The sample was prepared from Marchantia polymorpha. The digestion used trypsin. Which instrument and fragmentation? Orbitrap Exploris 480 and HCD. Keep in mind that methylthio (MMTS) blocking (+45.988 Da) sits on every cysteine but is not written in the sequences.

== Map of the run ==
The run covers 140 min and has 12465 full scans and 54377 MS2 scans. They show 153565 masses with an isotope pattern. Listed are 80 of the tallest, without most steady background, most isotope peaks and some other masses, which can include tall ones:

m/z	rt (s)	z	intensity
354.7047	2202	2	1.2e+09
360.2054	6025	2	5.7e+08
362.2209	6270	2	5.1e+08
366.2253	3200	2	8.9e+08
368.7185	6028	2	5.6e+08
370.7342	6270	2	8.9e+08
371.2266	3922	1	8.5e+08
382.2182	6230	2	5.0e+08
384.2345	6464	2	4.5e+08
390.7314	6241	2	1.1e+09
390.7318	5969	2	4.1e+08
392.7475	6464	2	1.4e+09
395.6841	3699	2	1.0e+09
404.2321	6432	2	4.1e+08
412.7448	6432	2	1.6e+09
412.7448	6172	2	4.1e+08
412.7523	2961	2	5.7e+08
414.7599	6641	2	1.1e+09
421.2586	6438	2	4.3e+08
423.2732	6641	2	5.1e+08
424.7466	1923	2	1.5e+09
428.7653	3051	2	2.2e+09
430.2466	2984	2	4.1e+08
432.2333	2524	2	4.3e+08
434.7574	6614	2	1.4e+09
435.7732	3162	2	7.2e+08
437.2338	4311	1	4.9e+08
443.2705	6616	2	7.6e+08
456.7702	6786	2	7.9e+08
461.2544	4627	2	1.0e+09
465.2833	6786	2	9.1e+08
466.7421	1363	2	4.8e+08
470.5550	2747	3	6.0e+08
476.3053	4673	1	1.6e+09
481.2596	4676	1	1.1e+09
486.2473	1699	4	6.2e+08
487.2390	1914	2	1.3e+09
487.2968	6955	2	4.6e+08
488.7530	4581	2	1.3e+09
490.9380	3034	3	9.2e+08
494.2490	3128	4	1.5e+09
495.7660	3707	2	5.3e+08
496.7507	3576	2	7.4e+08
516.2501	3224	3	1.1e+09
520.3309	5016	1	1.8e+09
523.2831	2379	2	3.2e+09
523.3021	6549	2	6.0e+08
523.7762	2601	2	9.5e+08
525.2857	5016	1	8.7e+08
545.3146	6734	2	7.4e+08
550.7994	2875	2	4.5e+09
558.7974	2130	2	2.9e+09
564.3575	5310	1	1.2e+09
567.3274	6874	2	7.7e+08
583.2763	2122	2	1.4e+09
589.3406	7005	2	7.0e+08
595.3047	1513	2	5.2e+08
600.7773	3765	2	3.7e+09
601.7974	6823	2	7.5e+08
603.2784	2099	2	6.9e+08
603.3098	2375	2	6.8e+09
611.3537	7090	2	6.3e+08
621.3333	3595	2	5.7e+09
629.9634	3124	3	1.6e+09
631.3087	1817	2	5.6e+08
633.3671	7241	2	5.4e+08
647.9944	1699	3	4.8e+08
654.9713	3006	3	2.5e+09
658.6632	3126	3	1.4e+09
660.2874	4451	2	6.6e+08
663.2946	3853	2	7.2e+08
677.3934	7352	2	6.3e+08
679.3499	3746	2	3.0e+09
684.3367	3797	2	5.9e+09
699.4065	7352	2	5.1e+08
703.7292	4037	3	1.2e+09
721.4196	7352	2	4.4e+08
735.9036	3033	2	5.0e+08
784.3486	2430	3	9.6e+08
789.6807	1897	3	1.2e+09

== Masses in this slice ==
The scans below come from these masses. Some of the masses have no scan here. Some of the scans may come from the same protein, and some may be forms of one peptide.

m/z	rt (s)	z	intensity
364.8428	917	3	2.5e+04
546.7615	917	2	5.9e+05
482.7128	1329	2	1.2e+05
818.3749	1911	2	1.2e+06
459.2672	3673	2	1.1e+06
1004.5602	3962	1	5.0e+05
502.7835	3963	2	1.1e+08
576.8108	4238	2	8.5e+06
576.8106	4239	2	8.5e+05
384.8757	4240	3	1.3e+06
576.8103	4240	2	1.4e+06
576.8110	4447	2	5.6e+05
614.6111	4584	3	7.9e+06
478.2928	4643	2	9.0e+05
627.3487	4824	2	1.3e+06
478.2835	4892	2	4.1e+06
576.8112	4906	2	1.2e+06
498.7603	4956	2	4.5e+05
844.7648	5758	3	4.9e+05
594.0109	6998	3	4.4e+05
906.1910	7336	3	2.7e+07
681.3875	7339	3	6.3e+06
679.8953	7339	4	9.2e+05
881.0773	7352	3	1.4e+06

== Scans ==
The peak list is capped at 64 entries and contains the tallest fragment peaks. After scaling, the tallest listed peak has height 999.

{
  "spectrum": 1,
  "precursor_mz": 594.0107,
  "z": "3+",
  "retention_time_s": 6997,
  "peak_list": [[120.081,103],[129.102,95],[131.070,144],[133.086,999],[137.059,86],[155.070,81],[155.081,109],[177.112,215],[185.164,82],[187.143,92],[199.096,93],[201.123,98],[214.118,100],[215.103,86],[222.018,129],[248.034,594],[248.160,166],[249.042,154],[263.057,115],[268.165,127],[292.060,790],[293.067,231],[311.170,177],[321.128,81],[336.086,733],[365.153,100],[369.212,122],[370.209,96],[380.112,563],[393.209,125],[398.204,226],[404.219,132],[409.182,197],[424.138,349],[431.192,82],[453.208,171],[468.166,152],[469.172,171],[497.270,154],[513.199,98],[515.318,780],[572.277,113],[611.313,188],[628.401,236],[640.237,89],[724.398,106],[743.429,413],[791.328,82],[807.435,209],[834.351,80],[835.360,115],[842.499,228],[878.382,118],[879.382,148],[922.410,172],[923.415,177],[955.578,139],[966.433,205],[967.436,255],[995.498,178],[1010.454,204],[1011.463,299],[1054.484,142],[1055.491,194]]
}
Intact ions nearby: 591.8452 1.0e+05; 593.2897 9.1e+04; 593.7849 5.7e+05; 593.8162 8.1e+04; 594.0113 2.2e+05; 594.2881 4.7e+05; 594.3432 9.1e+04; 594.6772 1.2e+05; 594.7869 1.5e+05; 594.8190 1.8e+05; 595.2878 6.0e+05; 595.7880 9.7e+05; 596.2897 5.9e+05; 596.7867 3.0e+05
Labelled peaks:
248.16	y(2)+
515.32	y(5)+
628.40	y(6)+
743.43	y(7)+
842.50	y(8)+
955.58	y(9)+
398.20	b(4)+
497.27	b(5)+
611.31	b(6)+
724.40	b(7)+
129.10	y(1)-H2O+
201.12	y(4)-NH3++
807.44	b(8)-H2O+
370.21	a(4)+
268.17	internal LPG
311.17	internal PNV
369.21	internal PGLT
Proposed peptide: SPNVVNLTLVDLPGLTK - 99%
Protein: Dynamin-related protein 1E (Mp_4g10080, A0AAF6B8B5)

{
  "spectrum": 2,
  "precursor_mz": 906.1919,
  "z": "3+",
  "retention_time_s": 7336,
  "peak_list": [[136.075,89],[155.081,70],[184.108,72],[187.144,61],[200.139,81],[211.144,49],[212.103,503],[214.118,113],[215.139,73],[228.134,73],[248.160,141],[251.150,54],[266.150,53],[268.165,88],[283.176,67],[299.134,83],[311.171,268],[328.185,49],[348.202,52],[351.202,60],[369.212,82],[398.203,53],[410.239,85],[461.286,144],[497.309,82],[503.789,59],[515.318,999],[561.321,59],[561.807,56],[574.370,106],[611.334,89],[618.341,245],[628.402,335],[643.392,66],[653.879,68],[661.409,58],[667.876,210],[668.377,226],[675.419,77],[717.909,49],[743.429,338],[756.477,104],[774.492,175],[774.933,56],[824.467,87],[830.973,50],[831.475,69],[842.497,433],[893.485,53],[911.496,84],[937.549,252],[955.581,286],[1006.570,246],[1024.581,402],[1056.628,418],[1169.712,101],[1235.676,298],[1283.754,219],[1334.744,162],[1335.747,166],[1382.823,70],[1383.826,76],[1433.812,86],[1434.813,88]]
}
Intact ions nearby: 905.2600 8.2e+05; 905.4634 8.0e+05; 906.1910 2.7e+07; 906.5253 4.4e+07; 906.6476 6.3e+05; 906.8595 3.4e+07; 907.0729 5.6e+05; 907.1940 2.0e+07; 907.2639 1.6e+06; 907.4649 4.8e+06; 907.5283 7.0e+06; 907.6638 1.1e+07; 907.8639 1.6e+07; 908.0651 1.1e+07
Compared with scan 1, the neutral mass is about 936.54 Da heavier. The peaks in common include that scan's y(2)+, y(5)+, y(6)+, y(7)+, y(8)+ and y(9)+. Shifted by that mass: scan 1's b(4)+ to 1334.74 (b(12)+ here), b(5)+ to 1433.81 (b(13)+ here).
Labelled peaks:
248.16	y(2)+
515.32	y(5)+
628.40	y(6)+
743.43	y(7)+
842.50	y(8)+
955.58	y(9)+
1056.63	y(10)+
1169.71	y(11)+
1283.75	y(12)+
1382.82	y(13)+
211.14	b(2)+
461.29	b(4)+
574.37	b(5)+
675.42	b(6)+
774.49	b(7)+
937.55	b(8)+
1024.58	b(9)+
561.32	b(10)++
1235.68	b(11)+
618.34	b(11)++
1334.74	b(12)+
667.88	b(12)++
1433.81	b(13)+
830.97	b(15)++
497.31	y(5)-H2O+
756.48	b(7)-H2O+
1006.57	b(9)-H2O+
503.79	b(9)-H2O++
155.08	internal PG
184.11	internal PN-CO
187.14	internal LT-CO
200.14	internal NL-CO
212.10	internal PN
214.12	internal NV
215.14	internal LT
228.13	internal NL
251.15	internal IH
268.17	internal LPG
299.13	internal SPN
311.17	internal PNV
328.19	internal LVD
348.20	internal PIH
369.21	internal PGLT
398.20	internal SPNV
410.24	internal PNVV
136.08	Imm-Y
668.38	b(12)++ M+1
831.48	b(15)++ M+1
1335.75	b(12)+ M+1
1383.83	y(13)+ M+1
1434.81	b(13)+ M+1
Proposed peptide: IPIHLTVYSPNVVNLTLVDLPGLTK - 99%
Protein: Dynamin-related protein 1E (Mp_4g10080, A0AAF6B8B5)

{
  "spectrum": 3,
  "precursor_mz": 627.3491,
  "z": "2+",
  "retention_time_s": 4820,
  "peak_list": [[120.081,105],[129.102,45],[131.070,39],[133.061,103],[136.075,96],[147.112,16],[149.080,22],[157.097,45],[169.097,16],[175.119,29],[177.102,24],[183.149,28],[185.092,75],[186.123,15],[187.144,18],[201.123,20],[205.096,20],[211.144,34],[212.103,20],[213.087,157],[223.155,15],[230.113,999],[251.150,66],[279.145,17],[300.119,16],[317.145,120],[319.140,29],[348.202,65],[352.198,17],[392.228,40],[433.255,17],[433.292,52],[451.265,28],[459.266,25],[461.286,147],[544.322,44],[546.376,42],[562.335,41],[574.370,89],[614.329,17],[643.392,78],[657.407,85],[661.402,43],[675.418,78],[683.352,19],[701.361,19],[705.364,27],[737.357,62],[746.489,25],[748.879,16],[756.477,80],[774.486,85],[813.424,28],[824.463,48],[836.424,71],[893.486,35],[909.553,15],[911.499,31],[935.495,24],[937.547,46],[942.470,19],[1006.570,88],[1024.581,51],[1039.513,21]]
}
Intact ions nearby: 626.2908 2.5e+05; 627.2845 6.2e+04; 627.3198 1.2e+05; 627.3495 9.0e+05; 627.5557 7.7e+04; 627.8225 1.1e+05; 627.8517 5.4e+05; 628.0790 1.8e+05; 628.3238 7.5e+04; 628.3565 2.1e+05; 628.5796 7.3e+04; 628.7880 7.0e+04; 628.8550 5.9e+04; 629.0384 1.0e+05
Relative to scan 2, this peptide measures about 1462.87 Da lighter. Shared peaks include scan 2's b(2)+, b(4)+, b(5)+, b(6)+, b(7)+, b(8)+ and b(9)+.
Labelled peaks:
133.06	y(1)+
230.11	y(2)+
317.15	y(3)+
211.14	b(2)+
461.29	b(4)+
574.37	b(5)+
675.42	b(6)+
774.49	b(7)+
937.55	b(8)+
1024.58	b(9)+
212.10	y(2)-H2O+
213.09	y(2)-NH3+
300.12	y(3)-NH3+
657.41	b(6)-H2O+
756.48	b(7)-H2O+
1006.57	b(9)-H2O+
183.15	a(2)+
433.29	a(4)+
546.38	a(5)+
746.49	a(7)+
909.55	a(8)+
157.10	internal SP-CO
185.09	internal SP
201.12	internal TV
223.16	internal IH-CO
251.15	internal IH
348.20	internal PIH
352.20	internal HLT
451.27	internal HLTV
562.34	internal PIHLT
661.40	internal PIHLTV
136.08	Imm-Y
Proposed peptide: IPIHLTVYSPN - 98%
Protein: Dynamin-related protein 1E (Mp_4g10080, A0AAF6B8B5)

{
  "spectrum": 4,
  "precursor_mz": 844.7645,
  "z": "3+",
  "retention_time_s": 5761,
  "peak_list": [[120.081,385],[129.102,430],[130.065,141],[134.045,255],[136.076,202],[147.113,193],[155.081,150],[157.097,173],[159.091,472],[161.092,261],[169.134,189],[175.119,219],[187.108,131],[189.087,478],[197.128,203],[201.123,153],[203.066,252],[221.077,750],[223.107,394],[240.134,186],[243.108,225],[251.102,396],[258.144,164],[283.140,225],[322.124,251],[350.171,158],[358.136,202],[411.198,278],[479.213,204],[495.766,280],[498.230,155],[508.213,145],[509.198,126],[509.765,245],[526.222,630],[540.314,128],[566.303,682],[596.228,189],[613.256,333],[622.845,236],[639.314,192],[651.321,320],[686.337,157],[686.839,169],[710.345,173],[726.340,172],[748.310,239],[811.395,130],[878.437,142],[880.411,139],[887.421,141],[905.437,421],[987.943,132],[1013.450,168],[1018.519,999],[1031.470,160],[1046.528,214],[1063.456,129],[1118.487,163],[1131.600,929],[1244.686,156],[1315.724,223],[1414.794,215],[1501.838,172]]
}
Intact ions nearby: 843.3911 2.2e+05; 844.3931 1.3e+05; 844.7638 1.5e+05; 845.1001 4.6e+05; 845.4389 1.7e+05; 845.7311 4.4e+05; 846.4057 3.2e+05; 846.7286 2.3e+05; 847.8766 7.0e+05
Labelled peaks:
134.05	y(1)+
221.08	y(2)+
322.12	y(3)+
1031.47	y(10)+
1118.49	y(11)+
251.10	b(2)+
350.17	b(3)+
479.21	b(4)+
905.44	b(8)+
1018.52	b(9)+
509.77	b(9)++
1131.60	b(10)+
566.30	b(10)++
1244.69	b(11)+
622.85	b(11)++
1315.72	b(12)+
1414.79	b(13)+
1501.84	b(14)+
203.07	y(2)-H2O+
1013.45	y(10)-H2O+
887.42	b(8)-H2O+
223.11	a(2)+
161.09	internal TS-CO
187.11	internal VS
189.09	internal TS
201.12	internal SI
240.13	internal EK-H2O
243.11	internal NQ
258.14	internal EK
283.14	internal PAN
358.14	internal NQD
411.20	internal PANQ
526.22	internal PANQD
136.08	Imm-Y
Proposed peptide: SYVEKPNSIILAVSPANQDIATSD - 99%
Protein: Dynamin-related protein 1E (Mp_4g10080, A0AAF6B8B5)

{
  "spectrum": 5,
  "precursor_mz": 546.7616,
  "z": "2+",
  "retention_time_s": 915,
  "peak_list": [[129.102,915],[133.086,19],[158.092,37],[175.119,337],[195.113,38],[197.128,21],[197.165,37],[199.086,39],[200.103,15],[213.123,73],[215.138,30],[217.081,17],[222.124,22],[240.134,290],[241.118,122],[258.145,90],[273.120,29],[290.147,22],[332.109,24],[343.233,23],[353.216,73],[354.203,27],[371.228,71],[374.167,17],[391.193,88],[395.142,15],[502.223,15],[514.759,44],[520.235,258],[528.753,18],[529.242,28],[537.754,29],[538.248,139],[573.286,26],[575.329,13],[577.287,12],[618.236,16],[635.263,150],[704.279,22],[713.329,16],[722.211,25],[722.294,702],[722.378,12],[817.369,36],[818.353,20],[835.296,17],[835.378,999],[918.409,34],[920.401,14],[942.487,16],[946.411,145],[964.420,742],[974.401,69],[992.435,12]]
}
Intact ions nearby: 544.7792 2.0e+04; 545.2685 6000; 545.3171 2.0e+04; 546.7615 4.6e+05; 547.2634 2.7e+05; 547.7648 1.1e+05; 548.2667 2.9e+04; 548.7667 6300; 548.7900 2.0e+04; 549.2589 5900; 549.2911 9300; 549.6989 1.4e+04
Labelled peaks:
175.12	y(1)+
290.15	y(2)+
391.19	y(3)+
520.24	y(4)+
635.26	y(5)+
722.29	y(6)+
835.38	y(7)+
964.42	y(8)+
258.15	b(2)+
371.23	b(3)+
573.29	b(5)+
918.41	b(8)+
158.09	y(1)-NH3+
273.12	y(2)-NH3+
374.17	y(3)-NH3+
502.22	y(4)-H2O+
618.24	y(5)-NH3+
704.28	y(6)-H2O+
817.37	y(7)-H2O+
818.35	y(7)-NH3+
946.41	y(8)-H2O+
240.13	b(2)-H2O+
241.12	b(2)-NH3+
353.22	b(3)-H2O+
354.20	b(3)-NH3+
343.23	a(3)+
537.75	precursor-H2O++
538.25	precursor-NH3++
217.08	internal TD
332.11	internal SDE
Proposed peptide: KEISDETDR - 99%
Protein: Dynamin-related protein 1E (Mp_4g10080, A0AAF6B8B5)

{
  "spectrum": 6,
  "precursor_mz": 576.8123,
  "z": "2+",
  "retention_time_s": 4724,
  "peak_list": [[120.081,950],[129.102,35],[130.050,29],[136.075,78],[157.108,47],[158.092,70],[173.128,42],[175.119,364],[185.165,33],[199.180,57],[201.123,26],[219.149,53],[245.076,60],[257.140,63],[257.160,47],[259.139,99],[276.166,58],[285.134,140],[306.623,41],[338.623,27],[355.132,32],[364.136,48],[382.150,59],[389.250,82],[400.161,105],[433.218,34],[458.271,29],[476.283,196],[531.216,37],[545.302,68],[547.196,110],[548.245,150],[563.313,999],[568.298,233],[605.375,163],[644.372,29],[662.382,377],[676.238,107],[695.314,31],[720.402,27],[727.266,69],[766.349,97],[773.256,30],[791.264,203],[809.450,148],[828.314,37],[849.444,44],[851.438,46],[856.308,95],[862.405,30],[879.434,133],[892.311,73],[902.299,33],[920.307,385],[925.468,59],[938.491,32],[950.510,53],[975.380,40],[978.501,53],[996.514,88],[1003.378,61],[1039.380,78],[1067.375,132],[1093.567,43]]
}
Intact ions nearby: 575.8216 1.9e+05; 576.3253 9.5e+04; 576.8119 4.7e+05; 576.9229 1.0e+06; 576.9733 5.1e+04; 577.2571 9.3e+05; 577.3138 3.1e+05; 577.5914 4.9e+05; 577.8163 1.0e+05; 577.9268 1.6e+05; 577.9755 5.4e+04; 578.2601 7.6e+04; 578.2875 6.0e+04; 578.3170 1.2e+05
Labelled peaks:
175.12	y(1)+
605.38	y(5)+
720.40	y(6)+
849.44	y(7)+
996.51	y(8)+
433.22	b(3)+
548.25	b(4)+
695.31	b(5)+
766.35	b(6)+
879.43	b(7)+
978.50	b(8)+
157.11	y(1)-H2O+
158.09	y(1)-NH3+
257.16	y(2)-NH3+
531.22	b(4)-NH3+
862.41	b(7)-NH3+
851.44	a(7)+
950.51	a(8)+
568.30	precursor-NH3++
120.08	Imm-F
Proposed peptide: RFEDFALVR - 99%
Protein: Dynamin-related protein 1E (Mp_4g10080, A0AAF6B8B5)
Probably mixed in: HFDM(ox)EDEFVSSITR (3+), giving y(2)+ 276.17, b(2)+ 285.13, y(3)+ 389.25, b(3)+ 400.16, y(4)+ 476.28, b(4)+ 547.20, y(5)+ 563.31, y(6)+ 662.38, b(5)+ 676.24, b(6)+ 791.26, y(7)+ 809.45, b(7)+ 920.31, y(8)+ 938.49, b(8)+ 1067.38

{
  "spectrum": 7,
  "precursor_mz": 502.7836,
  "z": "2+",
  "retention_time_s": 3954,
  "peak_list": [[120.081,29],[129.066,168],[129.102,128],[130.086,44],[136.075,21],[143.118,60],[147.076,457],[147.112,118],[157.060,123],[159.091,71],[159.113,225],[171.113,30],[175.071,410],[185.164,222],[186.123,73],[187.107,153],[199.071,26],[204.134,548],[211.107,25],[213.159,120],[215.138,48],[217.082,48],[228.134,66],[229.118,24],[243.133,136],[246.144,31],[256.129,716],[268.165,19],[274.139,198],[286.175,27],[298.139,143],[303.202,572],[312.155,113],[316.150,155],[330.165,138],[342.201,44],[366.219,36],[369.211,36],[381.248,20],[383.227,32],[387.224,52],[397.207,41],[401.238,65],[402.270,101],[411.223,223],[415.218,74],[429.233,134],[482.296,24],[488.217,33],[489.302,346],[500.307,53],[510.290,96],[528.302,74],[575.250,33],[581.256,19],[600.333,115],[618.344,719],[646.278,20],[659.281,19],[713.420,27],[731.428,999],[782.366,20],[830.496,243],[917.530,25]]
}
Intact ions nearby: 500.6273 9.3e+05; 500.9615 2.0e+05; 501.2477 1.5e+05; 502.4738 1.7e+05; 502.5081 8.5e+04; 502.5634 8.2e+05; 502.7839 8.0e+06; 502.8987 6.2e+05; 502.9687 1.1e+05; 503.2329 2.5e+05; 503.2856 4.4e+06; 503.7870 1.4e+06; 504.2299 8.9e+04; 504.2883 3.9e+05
Labelled peaks:
147.11	y(1)+
204.13	y(2)+
303.20	y(3)+
402.27	y(4)+
489.30	y(5)+
618.34	y(6)+
731.43	y(7)+
366.22	y(7)++
830.50	y(8)+
917.53	y(9)+
175.07	b(2)+
274.14	b(3)+
387.22	b(4)+
129.10	y(1)-H2O+
130.09	y(1)-NH3+
186.12	y(2)-H2O+
187.11	y(2)-NH3+
286.18	y(3)-NH3+
600.33	y(6)-H2O+
713.42	y(7)-H2O+
157.06	b(2)-H2O+
256.13	b(3)-H2O+
369.21	b(4)-H2O+
147.08	a(2)+
246.14	a(3)+
185.16	internal VL-CO
199.07	internal ES-H2O
213.16	internal VL
215.14	internal LE-CO
217.08	internal ES
243.13	internal LE
298.14	internal ESV-H2O
312.16	internal LES-H2O
316.15	internal ESV
330.17	internal LES
342.20	internal VLE
415.22	internal ESVV
429.23	internal SVLE
Proposed peptide: SSVLESVVGK - 99%
Protein: Dynamin-related protein 1E (Mp_4g10080, A0AAF6B8B5)

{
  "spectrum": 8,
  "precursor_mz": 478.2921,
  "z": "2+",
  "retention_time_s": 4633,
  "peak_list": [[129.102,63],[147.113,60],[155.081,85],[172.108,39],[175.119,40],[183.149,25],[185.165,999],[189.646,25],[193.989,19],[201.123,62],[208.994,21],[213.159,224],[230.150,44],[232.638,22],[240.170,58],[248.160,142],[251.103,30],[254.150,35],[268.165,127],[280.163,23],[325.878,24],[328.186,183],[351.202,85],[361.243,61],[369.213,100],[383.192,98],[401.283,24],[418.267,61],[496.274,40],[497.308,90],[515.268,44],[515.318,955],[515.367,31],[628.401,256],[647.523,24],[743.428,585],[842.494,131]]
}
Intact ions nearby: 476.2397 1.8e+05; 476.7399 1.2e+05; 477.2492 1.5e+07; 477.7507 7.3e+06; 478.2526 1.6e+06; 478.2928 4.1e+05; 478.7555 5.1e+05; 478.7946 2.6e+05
Against scan 1, the neutral mass is about 824.44 Da lighter. Shared peaks include that scan's y(2)+, y(5)+, y(6)+, y(7)+ and y(8)+.
Labelled peaks:
147.11	y(1)+
248.16	y(2)+
361.24	y(3)+
418.27	y(4)+
515.32	y(5)+
628.40	y(6)+
743.43	y(7)+
842.49	y(8)+
213.16	b(2)+
328.19	b(3)+
129.10	y(1)-H2O+
230.15	y(2)-H2O+
201.12	y(4)-NH3++
497.31	y(5)-H2O+
185.17	a(2)+
155.08	internal PG
268.17	internal LPG
369.21	internal PGLT
383.19	internal DLPG
Proposed peptide: LVDLPGLTK - 90%; LVDLPGITK - 10%
The I/L forms fit the peaks equally well.
Protein: Dynamin-related protein 1E (Mp_4g10080, A0AAF6B8B5)

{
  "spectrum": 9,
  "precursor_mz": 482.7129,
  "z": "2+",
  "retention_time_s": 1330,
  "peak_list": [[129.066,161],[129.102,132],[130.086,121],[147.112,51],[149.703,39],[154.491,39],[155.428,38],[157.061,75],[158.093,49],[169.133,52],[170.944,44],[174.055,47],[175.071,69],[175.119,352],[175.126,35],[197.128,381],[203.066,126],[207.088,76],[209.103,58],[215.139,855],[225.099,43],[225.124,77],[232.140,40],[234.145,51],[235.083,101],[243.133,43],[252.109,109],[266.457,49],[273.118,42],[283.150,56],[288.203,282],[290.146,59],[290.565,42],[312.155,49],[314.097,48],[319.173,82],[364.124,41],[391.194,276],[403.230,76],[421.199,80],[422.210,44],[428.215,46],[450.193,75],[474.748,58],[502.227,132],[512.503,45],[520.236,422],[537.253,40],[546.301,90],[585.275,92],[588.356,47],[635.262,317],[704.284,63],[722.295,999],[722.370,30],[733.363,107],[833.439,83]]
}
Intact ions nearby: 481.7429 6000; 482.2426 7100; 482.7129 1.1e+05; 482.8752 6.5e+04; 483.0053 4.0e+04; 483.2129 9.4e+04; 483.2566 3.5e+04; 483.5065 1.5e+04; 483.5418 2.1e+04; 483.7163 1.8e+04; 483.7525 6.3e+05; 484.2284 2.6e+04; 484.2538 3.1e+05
Relative to scan 5, the neutral mass is about 128.10 Da lighter. Recurring here: scan 5's y(1)+, y(2)+, y(3)+, y(4)+, y(5)+ and y(6)+. Moved by the same mass: that scan's b(3)+ to 243.13 (b(2)+ here).
Labelled peaks:
175.12	y(1)+
290.15	y(2)+
391.19	y(3)+
520.24	y(4)+
635.26	y(5)+
722.30	y(6)+
243.13	b(2)+
158.09	y(1)-NH3+
273.12	y(2)-NH3+
502.23	y(4)-H2O+
252.11	y(4)-NH3++
704.28	y(6)-H2O+
225.12	b(2)-H2O+
312.16	b(3)-H2O+
215.14	a(2)+
175.07	internal SD-CO
203.07	internal SD
Proposed peptide: EISDETDR - 98%
Protein: Dynamin-related protein 1E (Mp_4g10080, A0AAF6B8B5)

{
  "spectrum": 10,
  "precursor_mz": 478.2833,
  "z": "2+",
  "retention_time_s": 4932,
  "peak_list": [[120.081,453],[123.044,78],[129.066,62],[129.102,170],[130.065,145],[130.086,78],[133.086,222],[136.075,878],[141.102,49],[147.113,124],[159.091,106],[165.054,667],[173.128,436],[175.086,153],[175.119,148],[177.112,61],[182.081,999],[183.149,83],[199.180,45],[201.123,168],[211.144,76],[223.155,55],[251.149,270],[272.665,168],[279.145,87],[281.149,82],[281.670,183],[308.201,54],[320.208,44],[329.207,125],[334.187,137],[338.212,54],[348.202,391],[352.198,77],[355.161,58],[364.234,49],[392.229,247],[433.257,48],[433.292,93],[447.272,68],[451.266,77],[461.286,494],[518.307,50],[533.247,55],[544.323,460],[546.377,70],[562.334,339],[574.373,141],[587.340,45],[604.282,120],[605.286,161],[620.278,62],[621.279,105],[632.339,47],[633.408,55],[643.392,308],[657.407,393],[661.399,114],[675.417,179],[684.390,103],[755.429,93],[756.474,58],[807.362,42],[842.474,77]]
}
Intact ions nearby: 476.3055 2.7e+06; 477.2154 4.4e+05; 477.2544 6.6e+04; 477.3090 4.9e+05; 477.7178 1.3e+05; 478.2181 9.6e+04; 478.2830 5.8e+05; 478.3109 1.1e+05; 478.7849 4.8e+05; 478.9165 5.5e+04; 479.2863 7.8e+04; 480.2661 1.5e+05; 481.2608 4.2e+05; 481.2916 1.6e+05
Against scan 3, this peptide measures about 298.13 Da lighter. Shared peaks include that scan's b(2)+, b(4)+, b(5)+ and b(6)+.
Labelled peaks:
182.08	y(1)+
281.15	y(2)+
632.34	y(5)+
842.47	y(7)+
211.14	b(2)+
461.29	b(4)+
574.37	b(5)+
675.42	b(6)+
338.21	b(6)++
657.41	b(6)-H2O+
329.21	b(6)-H2O++
756.47	b(7)-H2O+
183.15	a(2)+
433.29	a(4)+
546.38	a(5)+
334.19	internal HLT-H2O
348.20	internal PIH
352.20	internal HLT
364.23	internal IHL
451.27	internal HLTV
562.33	internal PIHLT
661.40	internal PIHLTV
136.08	Imm-Y
Proposed peptide: IPIHLTVY - 99%
Protein: Dynamin-related protein 1E (Mp_4g10080, A0AAF6B8B5)

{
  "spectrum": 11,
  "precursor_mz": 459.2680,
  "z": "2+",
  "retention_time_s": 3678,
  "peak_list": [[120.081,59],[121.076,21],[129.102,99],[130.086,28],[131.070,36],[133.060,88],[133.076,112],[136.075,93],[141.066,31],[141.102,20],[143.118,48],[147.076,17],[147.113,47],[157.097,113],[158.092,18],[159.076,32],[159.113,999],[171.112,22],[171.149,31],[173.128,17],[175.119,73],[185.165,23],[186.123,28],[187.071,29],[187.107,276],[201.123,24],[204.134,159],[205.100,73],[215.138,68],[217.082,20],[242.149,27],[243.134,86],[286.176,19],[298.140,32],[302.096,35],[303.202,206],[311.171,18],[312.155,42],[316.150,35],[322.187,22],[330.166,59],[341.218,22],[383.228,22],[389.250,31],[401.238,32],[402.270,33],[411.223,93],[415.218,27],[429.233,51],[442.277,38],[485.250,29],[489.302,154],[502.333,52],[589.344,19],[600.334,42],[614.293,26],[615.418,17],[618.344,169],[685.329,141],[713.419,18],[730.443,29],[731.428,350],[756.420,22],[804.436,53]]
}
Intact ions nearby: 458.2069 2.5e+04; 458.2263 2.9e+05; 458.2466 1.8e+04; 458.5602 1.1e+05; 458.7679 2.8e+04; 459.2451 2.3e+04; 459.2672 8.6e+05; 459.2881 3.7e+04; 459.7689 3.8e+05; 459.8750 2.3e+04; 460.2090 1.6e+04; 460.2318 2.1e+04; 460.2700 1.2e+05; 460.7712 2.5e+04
Compared with scan 7, the neutral mass is about 87.03 Da lighter. The peaks in common include scan 7's y(1)+, y(2)+, y(3)+, y(4)+, y(5)+, y(6)+ and y(7)+. Moved by the same mass: scan 7's b(3)+ to 187.11 (b(2)+ here).
Labelled peaks:
147.11	y(1)+
204.13	y(2)+
303.20	y(3)+
402.27	y(4)+
489.30	y(5)+
618.34	y(6)+
731.43	y(7)+
187.11	b(2)+
429.23	b(4)+
129.10	y(1)-H2O+
130.09	y(1)-NH3+
186.12	y(2)-H2O+
286.18	y(3)-NH3+
600.33	y(6)-H2O+
713.42	y(7)-H2O+
411.22	b(4)-H2O+
159.11	a(2)+
401.24	a(4)+
157.10	internal VG
215.14	internal LE-CO
217.08	internal ES
243.13	internal LE
298.14	internal ESV-H2O
312.16	internal LES-H2O
316.15	internal ESV
330.17	internal LES
415.22	internal ESVV
Proposed peptide: SVLESVVGK - 99%
Protein: Dynamin-related protein 1E (Mp_4g10080, A0AAF6B8B5)

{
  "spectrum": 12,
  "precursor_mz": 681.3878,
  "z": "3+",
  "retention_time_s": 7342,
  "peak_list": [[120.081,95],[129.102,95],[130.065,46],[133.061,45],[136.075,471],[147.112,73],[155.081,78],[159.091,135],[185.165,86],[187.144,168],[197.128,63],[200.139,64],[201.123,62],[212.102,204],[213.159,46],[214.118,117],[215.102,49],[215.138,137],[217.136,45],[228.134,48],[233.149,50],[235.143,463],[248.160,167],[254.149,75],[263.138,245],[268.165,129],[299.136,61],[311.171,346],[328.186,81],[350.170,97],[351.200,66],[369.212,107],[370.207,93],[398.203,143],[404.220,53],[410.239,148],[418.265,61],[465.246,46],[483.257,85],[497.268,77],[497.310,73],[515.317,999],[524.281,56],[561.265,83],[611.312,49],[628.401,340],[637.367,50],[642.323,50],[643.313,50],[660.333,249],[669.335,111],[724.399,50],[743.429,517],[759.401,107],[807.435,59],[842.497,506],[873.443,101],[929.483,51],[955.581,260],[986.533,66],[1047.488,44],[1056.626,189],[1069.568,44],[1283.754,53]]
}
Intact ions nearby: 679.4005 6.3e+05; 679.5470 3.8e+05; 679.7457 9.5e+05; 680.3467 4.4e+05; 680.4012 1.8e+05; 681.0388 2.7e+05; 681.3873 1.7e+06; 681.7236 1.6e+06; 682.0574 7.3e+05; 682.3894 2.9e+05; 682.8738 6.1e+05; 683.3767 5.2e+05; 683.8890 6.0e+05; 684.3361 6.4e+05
Compared with scan 1, this peptide measures about 262.13 Da heavier. Recurring here: scan 1's y(2)+, y(5)+, y(6)+, y(7)+, y(8)+ and y(9)+. Shifted by that mass: scan 1's b(4)+ to 660.33 (b(6)+ here), b(5)+ to 759.40 (b(7)+ here), b(6)+ to 873.44 (b(8)+ here), b(7)+ to 986.53 (b(9)+ here).
Labelled peaks:
147.11	y(1)+
248.16	y(2)+
418.27	y(4)+
515.32	y(5)+
628.40	y(6)+
743.43	y(7)+
842.50	y(8)+
955.58	y(9)+
1056.63	y(10)+
1283.75	y(12)+
263.14	b(2)+
350.17	b(3)+
561.27	b(5)+
660.33	b(6)+
759.40	b(7)+
873.44	b(8)+
986.53	b(9)+
129.10	y(1)-H2O+
201.12	y(4)-NH3++
497.31	y(5)-H2O+
642.32	b(6)-H2O+
643.31	b(6)-NH3+
1069.57	b(10)-H2O+
235.14	a(2)+
155.08	internal PG
185.17	internal LV-CO
187.14	internal LT-CO
197.13	internal LT-H2O
200.14	internal NL-CO
212.10	internal PN
213.16	internal LV
214.12	internal NV
215.10	internal VD
215.14	internal LT
228.13	internal NL
268.17	internal LPG
299.14	internal SPN
311.17	internal PNV
328.19	internal LVD
369.21	internal PGLT
398.20	internal SPNV
410.24	internal PNVV
524.28	internal PNVVN
637.37	internal PNVVNL
136.08	Imm-Y
Proposed peptide: VYSPNVVNLTLVDLPGLTK - 99%
Protein: Dynamin-related protein 1E (Mp_4g10080, A0AAF6B8B5)

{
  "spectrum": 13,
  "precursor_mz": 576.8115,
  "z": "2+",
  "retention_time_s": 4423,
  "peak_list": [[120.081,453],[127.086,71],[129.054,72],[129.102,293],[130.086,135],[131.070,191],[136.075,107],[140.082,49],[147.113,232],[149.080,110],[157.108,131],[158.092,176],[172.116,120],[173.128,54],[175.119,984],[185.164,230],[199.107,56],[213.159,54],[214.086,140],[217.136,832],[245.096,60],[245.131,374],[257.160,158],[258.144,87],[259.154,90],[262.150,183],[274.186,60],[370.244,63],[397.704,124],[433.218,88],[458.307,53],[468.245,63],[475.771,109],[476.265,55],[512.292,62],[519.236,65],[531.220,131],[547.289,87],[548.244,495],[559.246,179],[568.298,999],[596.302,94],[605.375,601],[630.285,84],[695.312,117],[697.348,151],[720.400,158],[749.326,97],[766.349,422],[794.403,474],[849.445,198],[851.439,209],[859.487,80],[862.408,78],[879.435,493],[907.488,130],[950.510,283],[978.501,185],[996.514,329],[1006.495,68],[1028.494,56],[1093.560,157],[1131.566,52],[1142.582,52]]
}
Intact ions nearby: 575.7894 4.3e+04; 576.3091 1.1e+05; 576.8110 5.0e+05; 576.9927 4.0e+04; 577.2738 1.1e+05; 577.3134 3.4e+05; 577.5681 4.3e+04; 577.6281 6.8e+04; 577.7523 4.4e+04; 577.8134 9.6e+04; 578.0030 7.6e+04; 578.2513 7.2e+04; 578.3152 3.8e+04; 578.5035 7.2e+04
The same precursor as scan 6, but 5 min earlier. The peaks in common include that scan's b(6)+, b(7)+, b(8)+, y(1)+, y(5)+, y(6)+, y(7)+ and y(8)+.
Labelled peaks:
175.12	y(1)+
274.19	y(2)+
458.31	y(4)+
605.38	y(5)+
720.40	y(6)+
849.45	y(7)+
996.51	y(8)+
433.22	b(3)+
548.24	b(4)+
695.31	b(5)+
766.35	b(6)+
879.44	b(7)+
978.50	b(8)+
157.11	y(1)-H2O+
158.09	y(1)-NH3+
257.16	y(2)-NH3+
370.24	y(3)-NH3+
531.22	b(4)-NH3+
749.33	b(6)-NH3+
862.41	b(7)-NH3+
851.44	a(7)+
950.51	a(8)+
568.30	precursor-NH3++
185.16	internal LV-CO
213.16	internal LV
120.08	Imm-F
Proposed peptide: RFEDFALVR - 99%
Protein: Dynamin-related protein 1E (Mp_4g10080, A0AAF6B8B5)

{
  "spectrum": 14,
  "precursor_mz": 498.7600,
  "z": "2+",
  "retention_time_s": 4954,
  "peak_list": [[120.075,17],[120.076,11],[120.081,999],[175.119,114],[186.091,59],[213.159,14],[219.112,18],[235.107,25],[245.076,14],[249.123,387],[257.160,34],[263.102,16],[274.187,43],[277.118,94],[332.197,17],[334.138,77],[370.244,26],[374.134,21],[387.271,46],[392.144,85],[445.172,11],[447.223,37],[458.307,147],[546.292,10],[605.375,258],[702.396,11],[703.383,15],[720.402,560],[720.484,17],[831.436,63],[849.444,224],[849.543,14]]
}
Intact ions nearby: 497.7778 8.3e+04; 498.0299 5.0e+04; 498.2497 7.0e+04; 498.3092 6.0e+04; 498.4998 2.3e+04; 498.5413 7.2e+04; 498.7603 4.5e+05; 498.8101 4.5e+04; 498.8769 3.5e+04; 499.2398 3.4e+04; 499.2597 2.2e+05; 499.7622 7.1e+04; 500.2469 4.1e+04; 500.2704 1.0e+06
Relative to scan 13, the neutral mass is about 156.10 Da lighter. The peaks in common include that scan's y(1)+, y(2)+, y(4)+, y(5)+, y(6)+ and y(7)+. Moved by the same mass: scan 13's b(3)+ to 277.12 (b(2)+ here), b(4)+ to 392.14 (b(3)+ here).
Labelled peaks:
175.12	y(1)+
274.19	y(2)+
387.27	y(3)+
458.31	y(4)+
605.38	y(5)+
720.40	y(6)+
849.44	y(7)+
277.12	b(2)+
392.14	b(3)+
257.16	y(2)-NH3+
370.24	y(3)-NH3+
702.40	y(6)-H2O+
703.38	y(6)-NH3+
831.44	y(7)-H2O+
374.13	b(3)-H2O+
249.12	a(2)+
213.16	internal LV
219.11	internal FA
235.11	internal DF-CO
245.08	internal ED
263.10	internal DF
332.20	internal FAL
334.14	internal DFA
447.22	internal DFAL
120.08	Imm-F
Proposed peptide: FEDFALVR - 99%
Protein: Dynamin-related protein 1E (Mp_4g10080, A0AAF6B8B5)

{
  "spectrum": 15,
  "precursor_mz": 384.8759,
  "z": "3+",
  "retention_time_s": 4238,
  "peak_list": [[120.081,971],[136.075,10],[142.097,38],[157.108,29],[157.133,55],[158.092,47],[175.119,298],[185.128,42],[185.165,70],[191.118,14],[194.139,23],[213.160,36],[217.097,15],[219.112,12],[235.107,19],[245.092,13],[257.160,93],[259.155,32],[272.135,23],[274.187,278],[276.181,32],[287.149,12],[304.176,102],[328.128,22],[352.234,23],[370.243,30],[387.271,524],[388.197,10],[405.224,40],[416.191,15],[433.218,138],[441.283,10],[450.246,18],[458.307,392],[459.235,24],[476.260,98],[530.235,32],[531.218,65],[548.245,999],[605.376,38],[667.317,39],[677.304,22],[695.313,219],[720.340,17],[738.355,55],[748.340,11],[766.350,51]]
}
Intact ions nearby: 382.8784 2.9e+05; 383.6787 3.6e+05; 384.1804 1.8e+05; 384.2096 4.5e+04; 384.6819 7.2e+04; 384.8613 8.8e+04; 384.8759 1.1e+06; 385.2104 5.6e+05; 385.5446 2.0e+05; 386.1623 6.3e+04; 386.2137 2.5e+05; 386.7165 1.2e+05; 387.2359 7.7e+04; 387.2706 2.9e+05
The same neutral mass as scan 13, in a different charge state, but 3 min earlier. Shared peaks include scan 13's b(3)+, b(4)+, b(5)+, b(6)+, y(1)+, y(2)+, y(4)+ and y(5)+.
Labelled peaks:
175.12	y(1)+
274.19	y(2)+
387.27	y(3)+
194.14	y(3)++
458.31	y(4)+
605.38	y(5)+
304.18	b(2)+
433.22	b(3)+
548.25	b(4)+
695.31	b(5)+
766.35	b(6)+
157.11	y(1)-H2O+
158.09	y(1)-NH3+
257.16	y(2)-NH3+
370.24	y(3)-NH3+
441.28	y(4)-NH3+
287.15	b(2)-NH3+
416.19	b(3)-NH3+
530.24	b(4)-H2O+
531.22	b(4)-NH3+
677.30	b(5)-H2O+
748.34	b(6)-H2O+
276.18	a(2)+
405.22	a(3)+
667.32	a(5)+
738.36	a(6)+
157.13	internal AL-CO
185.13	internal AL
185.17	internal LV-CO
191.12	internal FA-CO
213.16	internal LV
219.11	internal FA
120.08	Imm-F
Proposed peptide: RFEDFALVR - 99%
Protein: Dynamin-related protein 1E (Mp_4g10080, A0AAF6B8B5)

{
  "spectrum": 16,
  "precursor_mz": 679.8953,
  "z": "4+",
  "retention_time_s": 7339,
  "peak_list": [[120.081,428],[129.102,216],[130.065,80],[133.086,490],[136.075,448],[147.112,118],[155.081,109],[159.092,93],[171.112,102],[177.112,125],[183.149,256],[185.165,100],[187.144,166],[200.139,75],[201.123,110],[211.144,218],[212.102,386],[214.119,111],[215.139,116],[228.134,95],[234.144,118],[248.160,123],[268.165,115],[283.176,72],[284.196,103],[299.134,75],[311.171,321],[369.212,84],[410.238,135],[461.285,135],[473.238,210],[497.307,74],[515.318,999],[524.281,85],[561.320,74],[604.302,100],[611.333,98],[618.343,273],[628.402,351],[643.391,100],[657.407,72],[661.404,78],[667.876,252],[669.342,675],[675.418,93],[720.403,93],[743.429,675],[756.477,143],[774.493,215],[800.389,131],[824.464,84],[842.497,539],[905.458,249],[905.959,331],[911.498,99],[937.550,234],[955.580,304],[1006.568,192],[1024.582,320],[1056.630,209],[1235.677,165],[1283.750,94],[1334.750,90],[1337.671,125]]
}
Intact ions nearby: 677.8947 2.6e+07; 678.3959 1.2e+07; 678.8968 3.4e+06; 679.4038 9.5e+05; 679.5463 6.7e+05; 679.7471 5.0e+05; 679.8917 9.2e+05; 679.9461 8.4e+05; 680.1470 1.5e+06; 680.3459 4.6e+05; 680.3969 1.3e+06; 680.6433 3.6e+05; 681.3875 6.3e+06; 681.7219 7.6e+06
The same neutral mass as scan 2, at another charge and at about the same time. Shared peaks include that scan's y(2)+, y(5)+, y(6)+, y(7)+, y(8)+, y(9)+, y(10)+ and y(12)+.
Labelled peaks:
147.11	y(1)+
248.16	y(2)+
515.32	y(5)+
628.40	y(6)+
743.43	y(7)+
842.50	y(8)+
955.58	y(9)+
1056.63	y(10)+
1283.75	y(12)+
211.14	b(2)+
461.29	b(4)+
675.42	b(6)+
774.49	b(7)+
937.55	b(8)+
1024.58	b(9)+
561.32	b(10)++
1235.68	b(11)+
618.34	b(11)++
1334.75	b(12)+
667.88	b(12)++
129.10	y(1)-H2O+
201.12	y(4)-NH3++
497.31	y(5)-H2O+
657.41	b(6)-H2O+
756.48	b(7)-H2O+
1006.57	b(9)-H2O+
183.15	a(2)+
155.08	internal PG
171.11	internal GL
187.14	internal LT-CO
200.14	internal NL-CO
212.10	internal PN
214.12	internal NV
215.14	internal LT
228.13	internal NL
268.17	internal LPG
299.13	internal SPN
311.17	internal PNV
369.21	internal PGLT
410.24	internal PNVV
524.28	internal PNVVN
661.40	internal PIHLTV
136.08	Imm-Y
Proposed peptide: IPIHLTVYSPNVVNLTLVDLPGLTK - 99%
Protein: Dynamin-related protein 1E (Mp_4g10080, A0AAF6B8B5)

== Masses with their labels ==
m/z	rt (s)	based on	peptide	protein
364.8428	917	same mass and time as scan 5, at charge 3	KEISDETDR	Dynamin-related protein 1E (A0AAF6B8B5)
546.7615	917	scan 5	KEISDETDR	Dynamin-related protein 1E (A0AAF6B8B5)
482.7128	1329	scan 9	EISDETDR	Dynamin-related protein 1E (A0AAF6B8B5)
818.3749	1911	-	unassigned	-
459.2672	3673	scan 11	SVLESVVGK	Dynamin-related protein 1E (A0AAF6B8B5)
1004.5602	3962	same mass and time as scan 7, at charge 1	SSVLESVVGK	Dynamin-related protein 1E (A0AAF6B8B5)
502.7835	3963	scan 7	SSVLESVVGK	Dynamin-related protein 1E (A0AAF6B8B5)
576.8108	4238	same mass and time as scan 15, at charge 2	RFEDFALVR	Dynamin-related protein 1E (A0AAF6B8B5)
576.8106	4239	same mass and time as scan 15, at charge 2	RFEDFALVR	Dynamin-related protein 1E (A0AAF6B8B5)
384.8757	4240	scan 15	RFEDFALVR	Dynamin-related protein 1E (A0AAF6B8B5)
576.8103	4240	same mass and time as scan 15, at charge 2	RFEDFALVR	Dynamin-related protein 1E (A0AAF6B8B5)
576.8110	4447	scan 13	RFEDFALVR	Dynamin-related protein 1E (A0AAF6B8B5)
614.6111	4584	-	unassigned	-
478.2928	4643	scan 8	LVDLPGLTK	Dynamin-related protein 1E (A0AAF6B8B5)
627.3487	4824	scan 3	IPIHLTVYSPN	Dynamin-related protein 1E (A0AAF6B8B5)
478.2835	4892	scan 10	IPIHLTVY	Dynamin-related protein 1E (A0AAF6B8B5)
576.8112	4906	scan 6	RFEDFALVR	Dynamin-related protein 1E (A0AAF6B8B5)
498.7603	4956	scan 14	FEDFALVR	Dynamin-related protein 1E (A0AAF6B8B5)
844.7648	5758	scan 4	SYVEKPNSIILAVSPANQDIATSD	Dynamin-related protein 1E (A0AAF6B8B5)
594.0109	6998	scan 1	SPNVVNLTLVDLPGLTK	Dynamin-related protein 1E (A0AAF6B8B5)
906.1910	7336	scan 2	IPIHLTVYSPNVVNLTLVDLPGLTK	Dynamin-related protein 1E (A0AAF6B8B5)
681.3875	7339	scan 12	VYSPNVVNLTLVDLPGLTK	Dynamin-related protein 1E (A0AAF6B8B5)
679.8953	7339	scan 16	IPIHLTVYSPNVVNLTLVDLPGLTK	Dynamin-related protein 1E (A0AAF6B8B5)
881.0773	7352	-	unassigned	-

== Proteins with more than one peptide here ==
- Scans 1, 2, 3, 4, 5, 6, 7, 8, 9, 10, 11, 12, 13, 14, 15 and 16: 13 peptides of Dynamin-related protein 1E (Mp_4g10080, A0AAF6B8B5). These scans cover residues 48-57, 96-113, 123-147 and 167-190 of its 646 residues.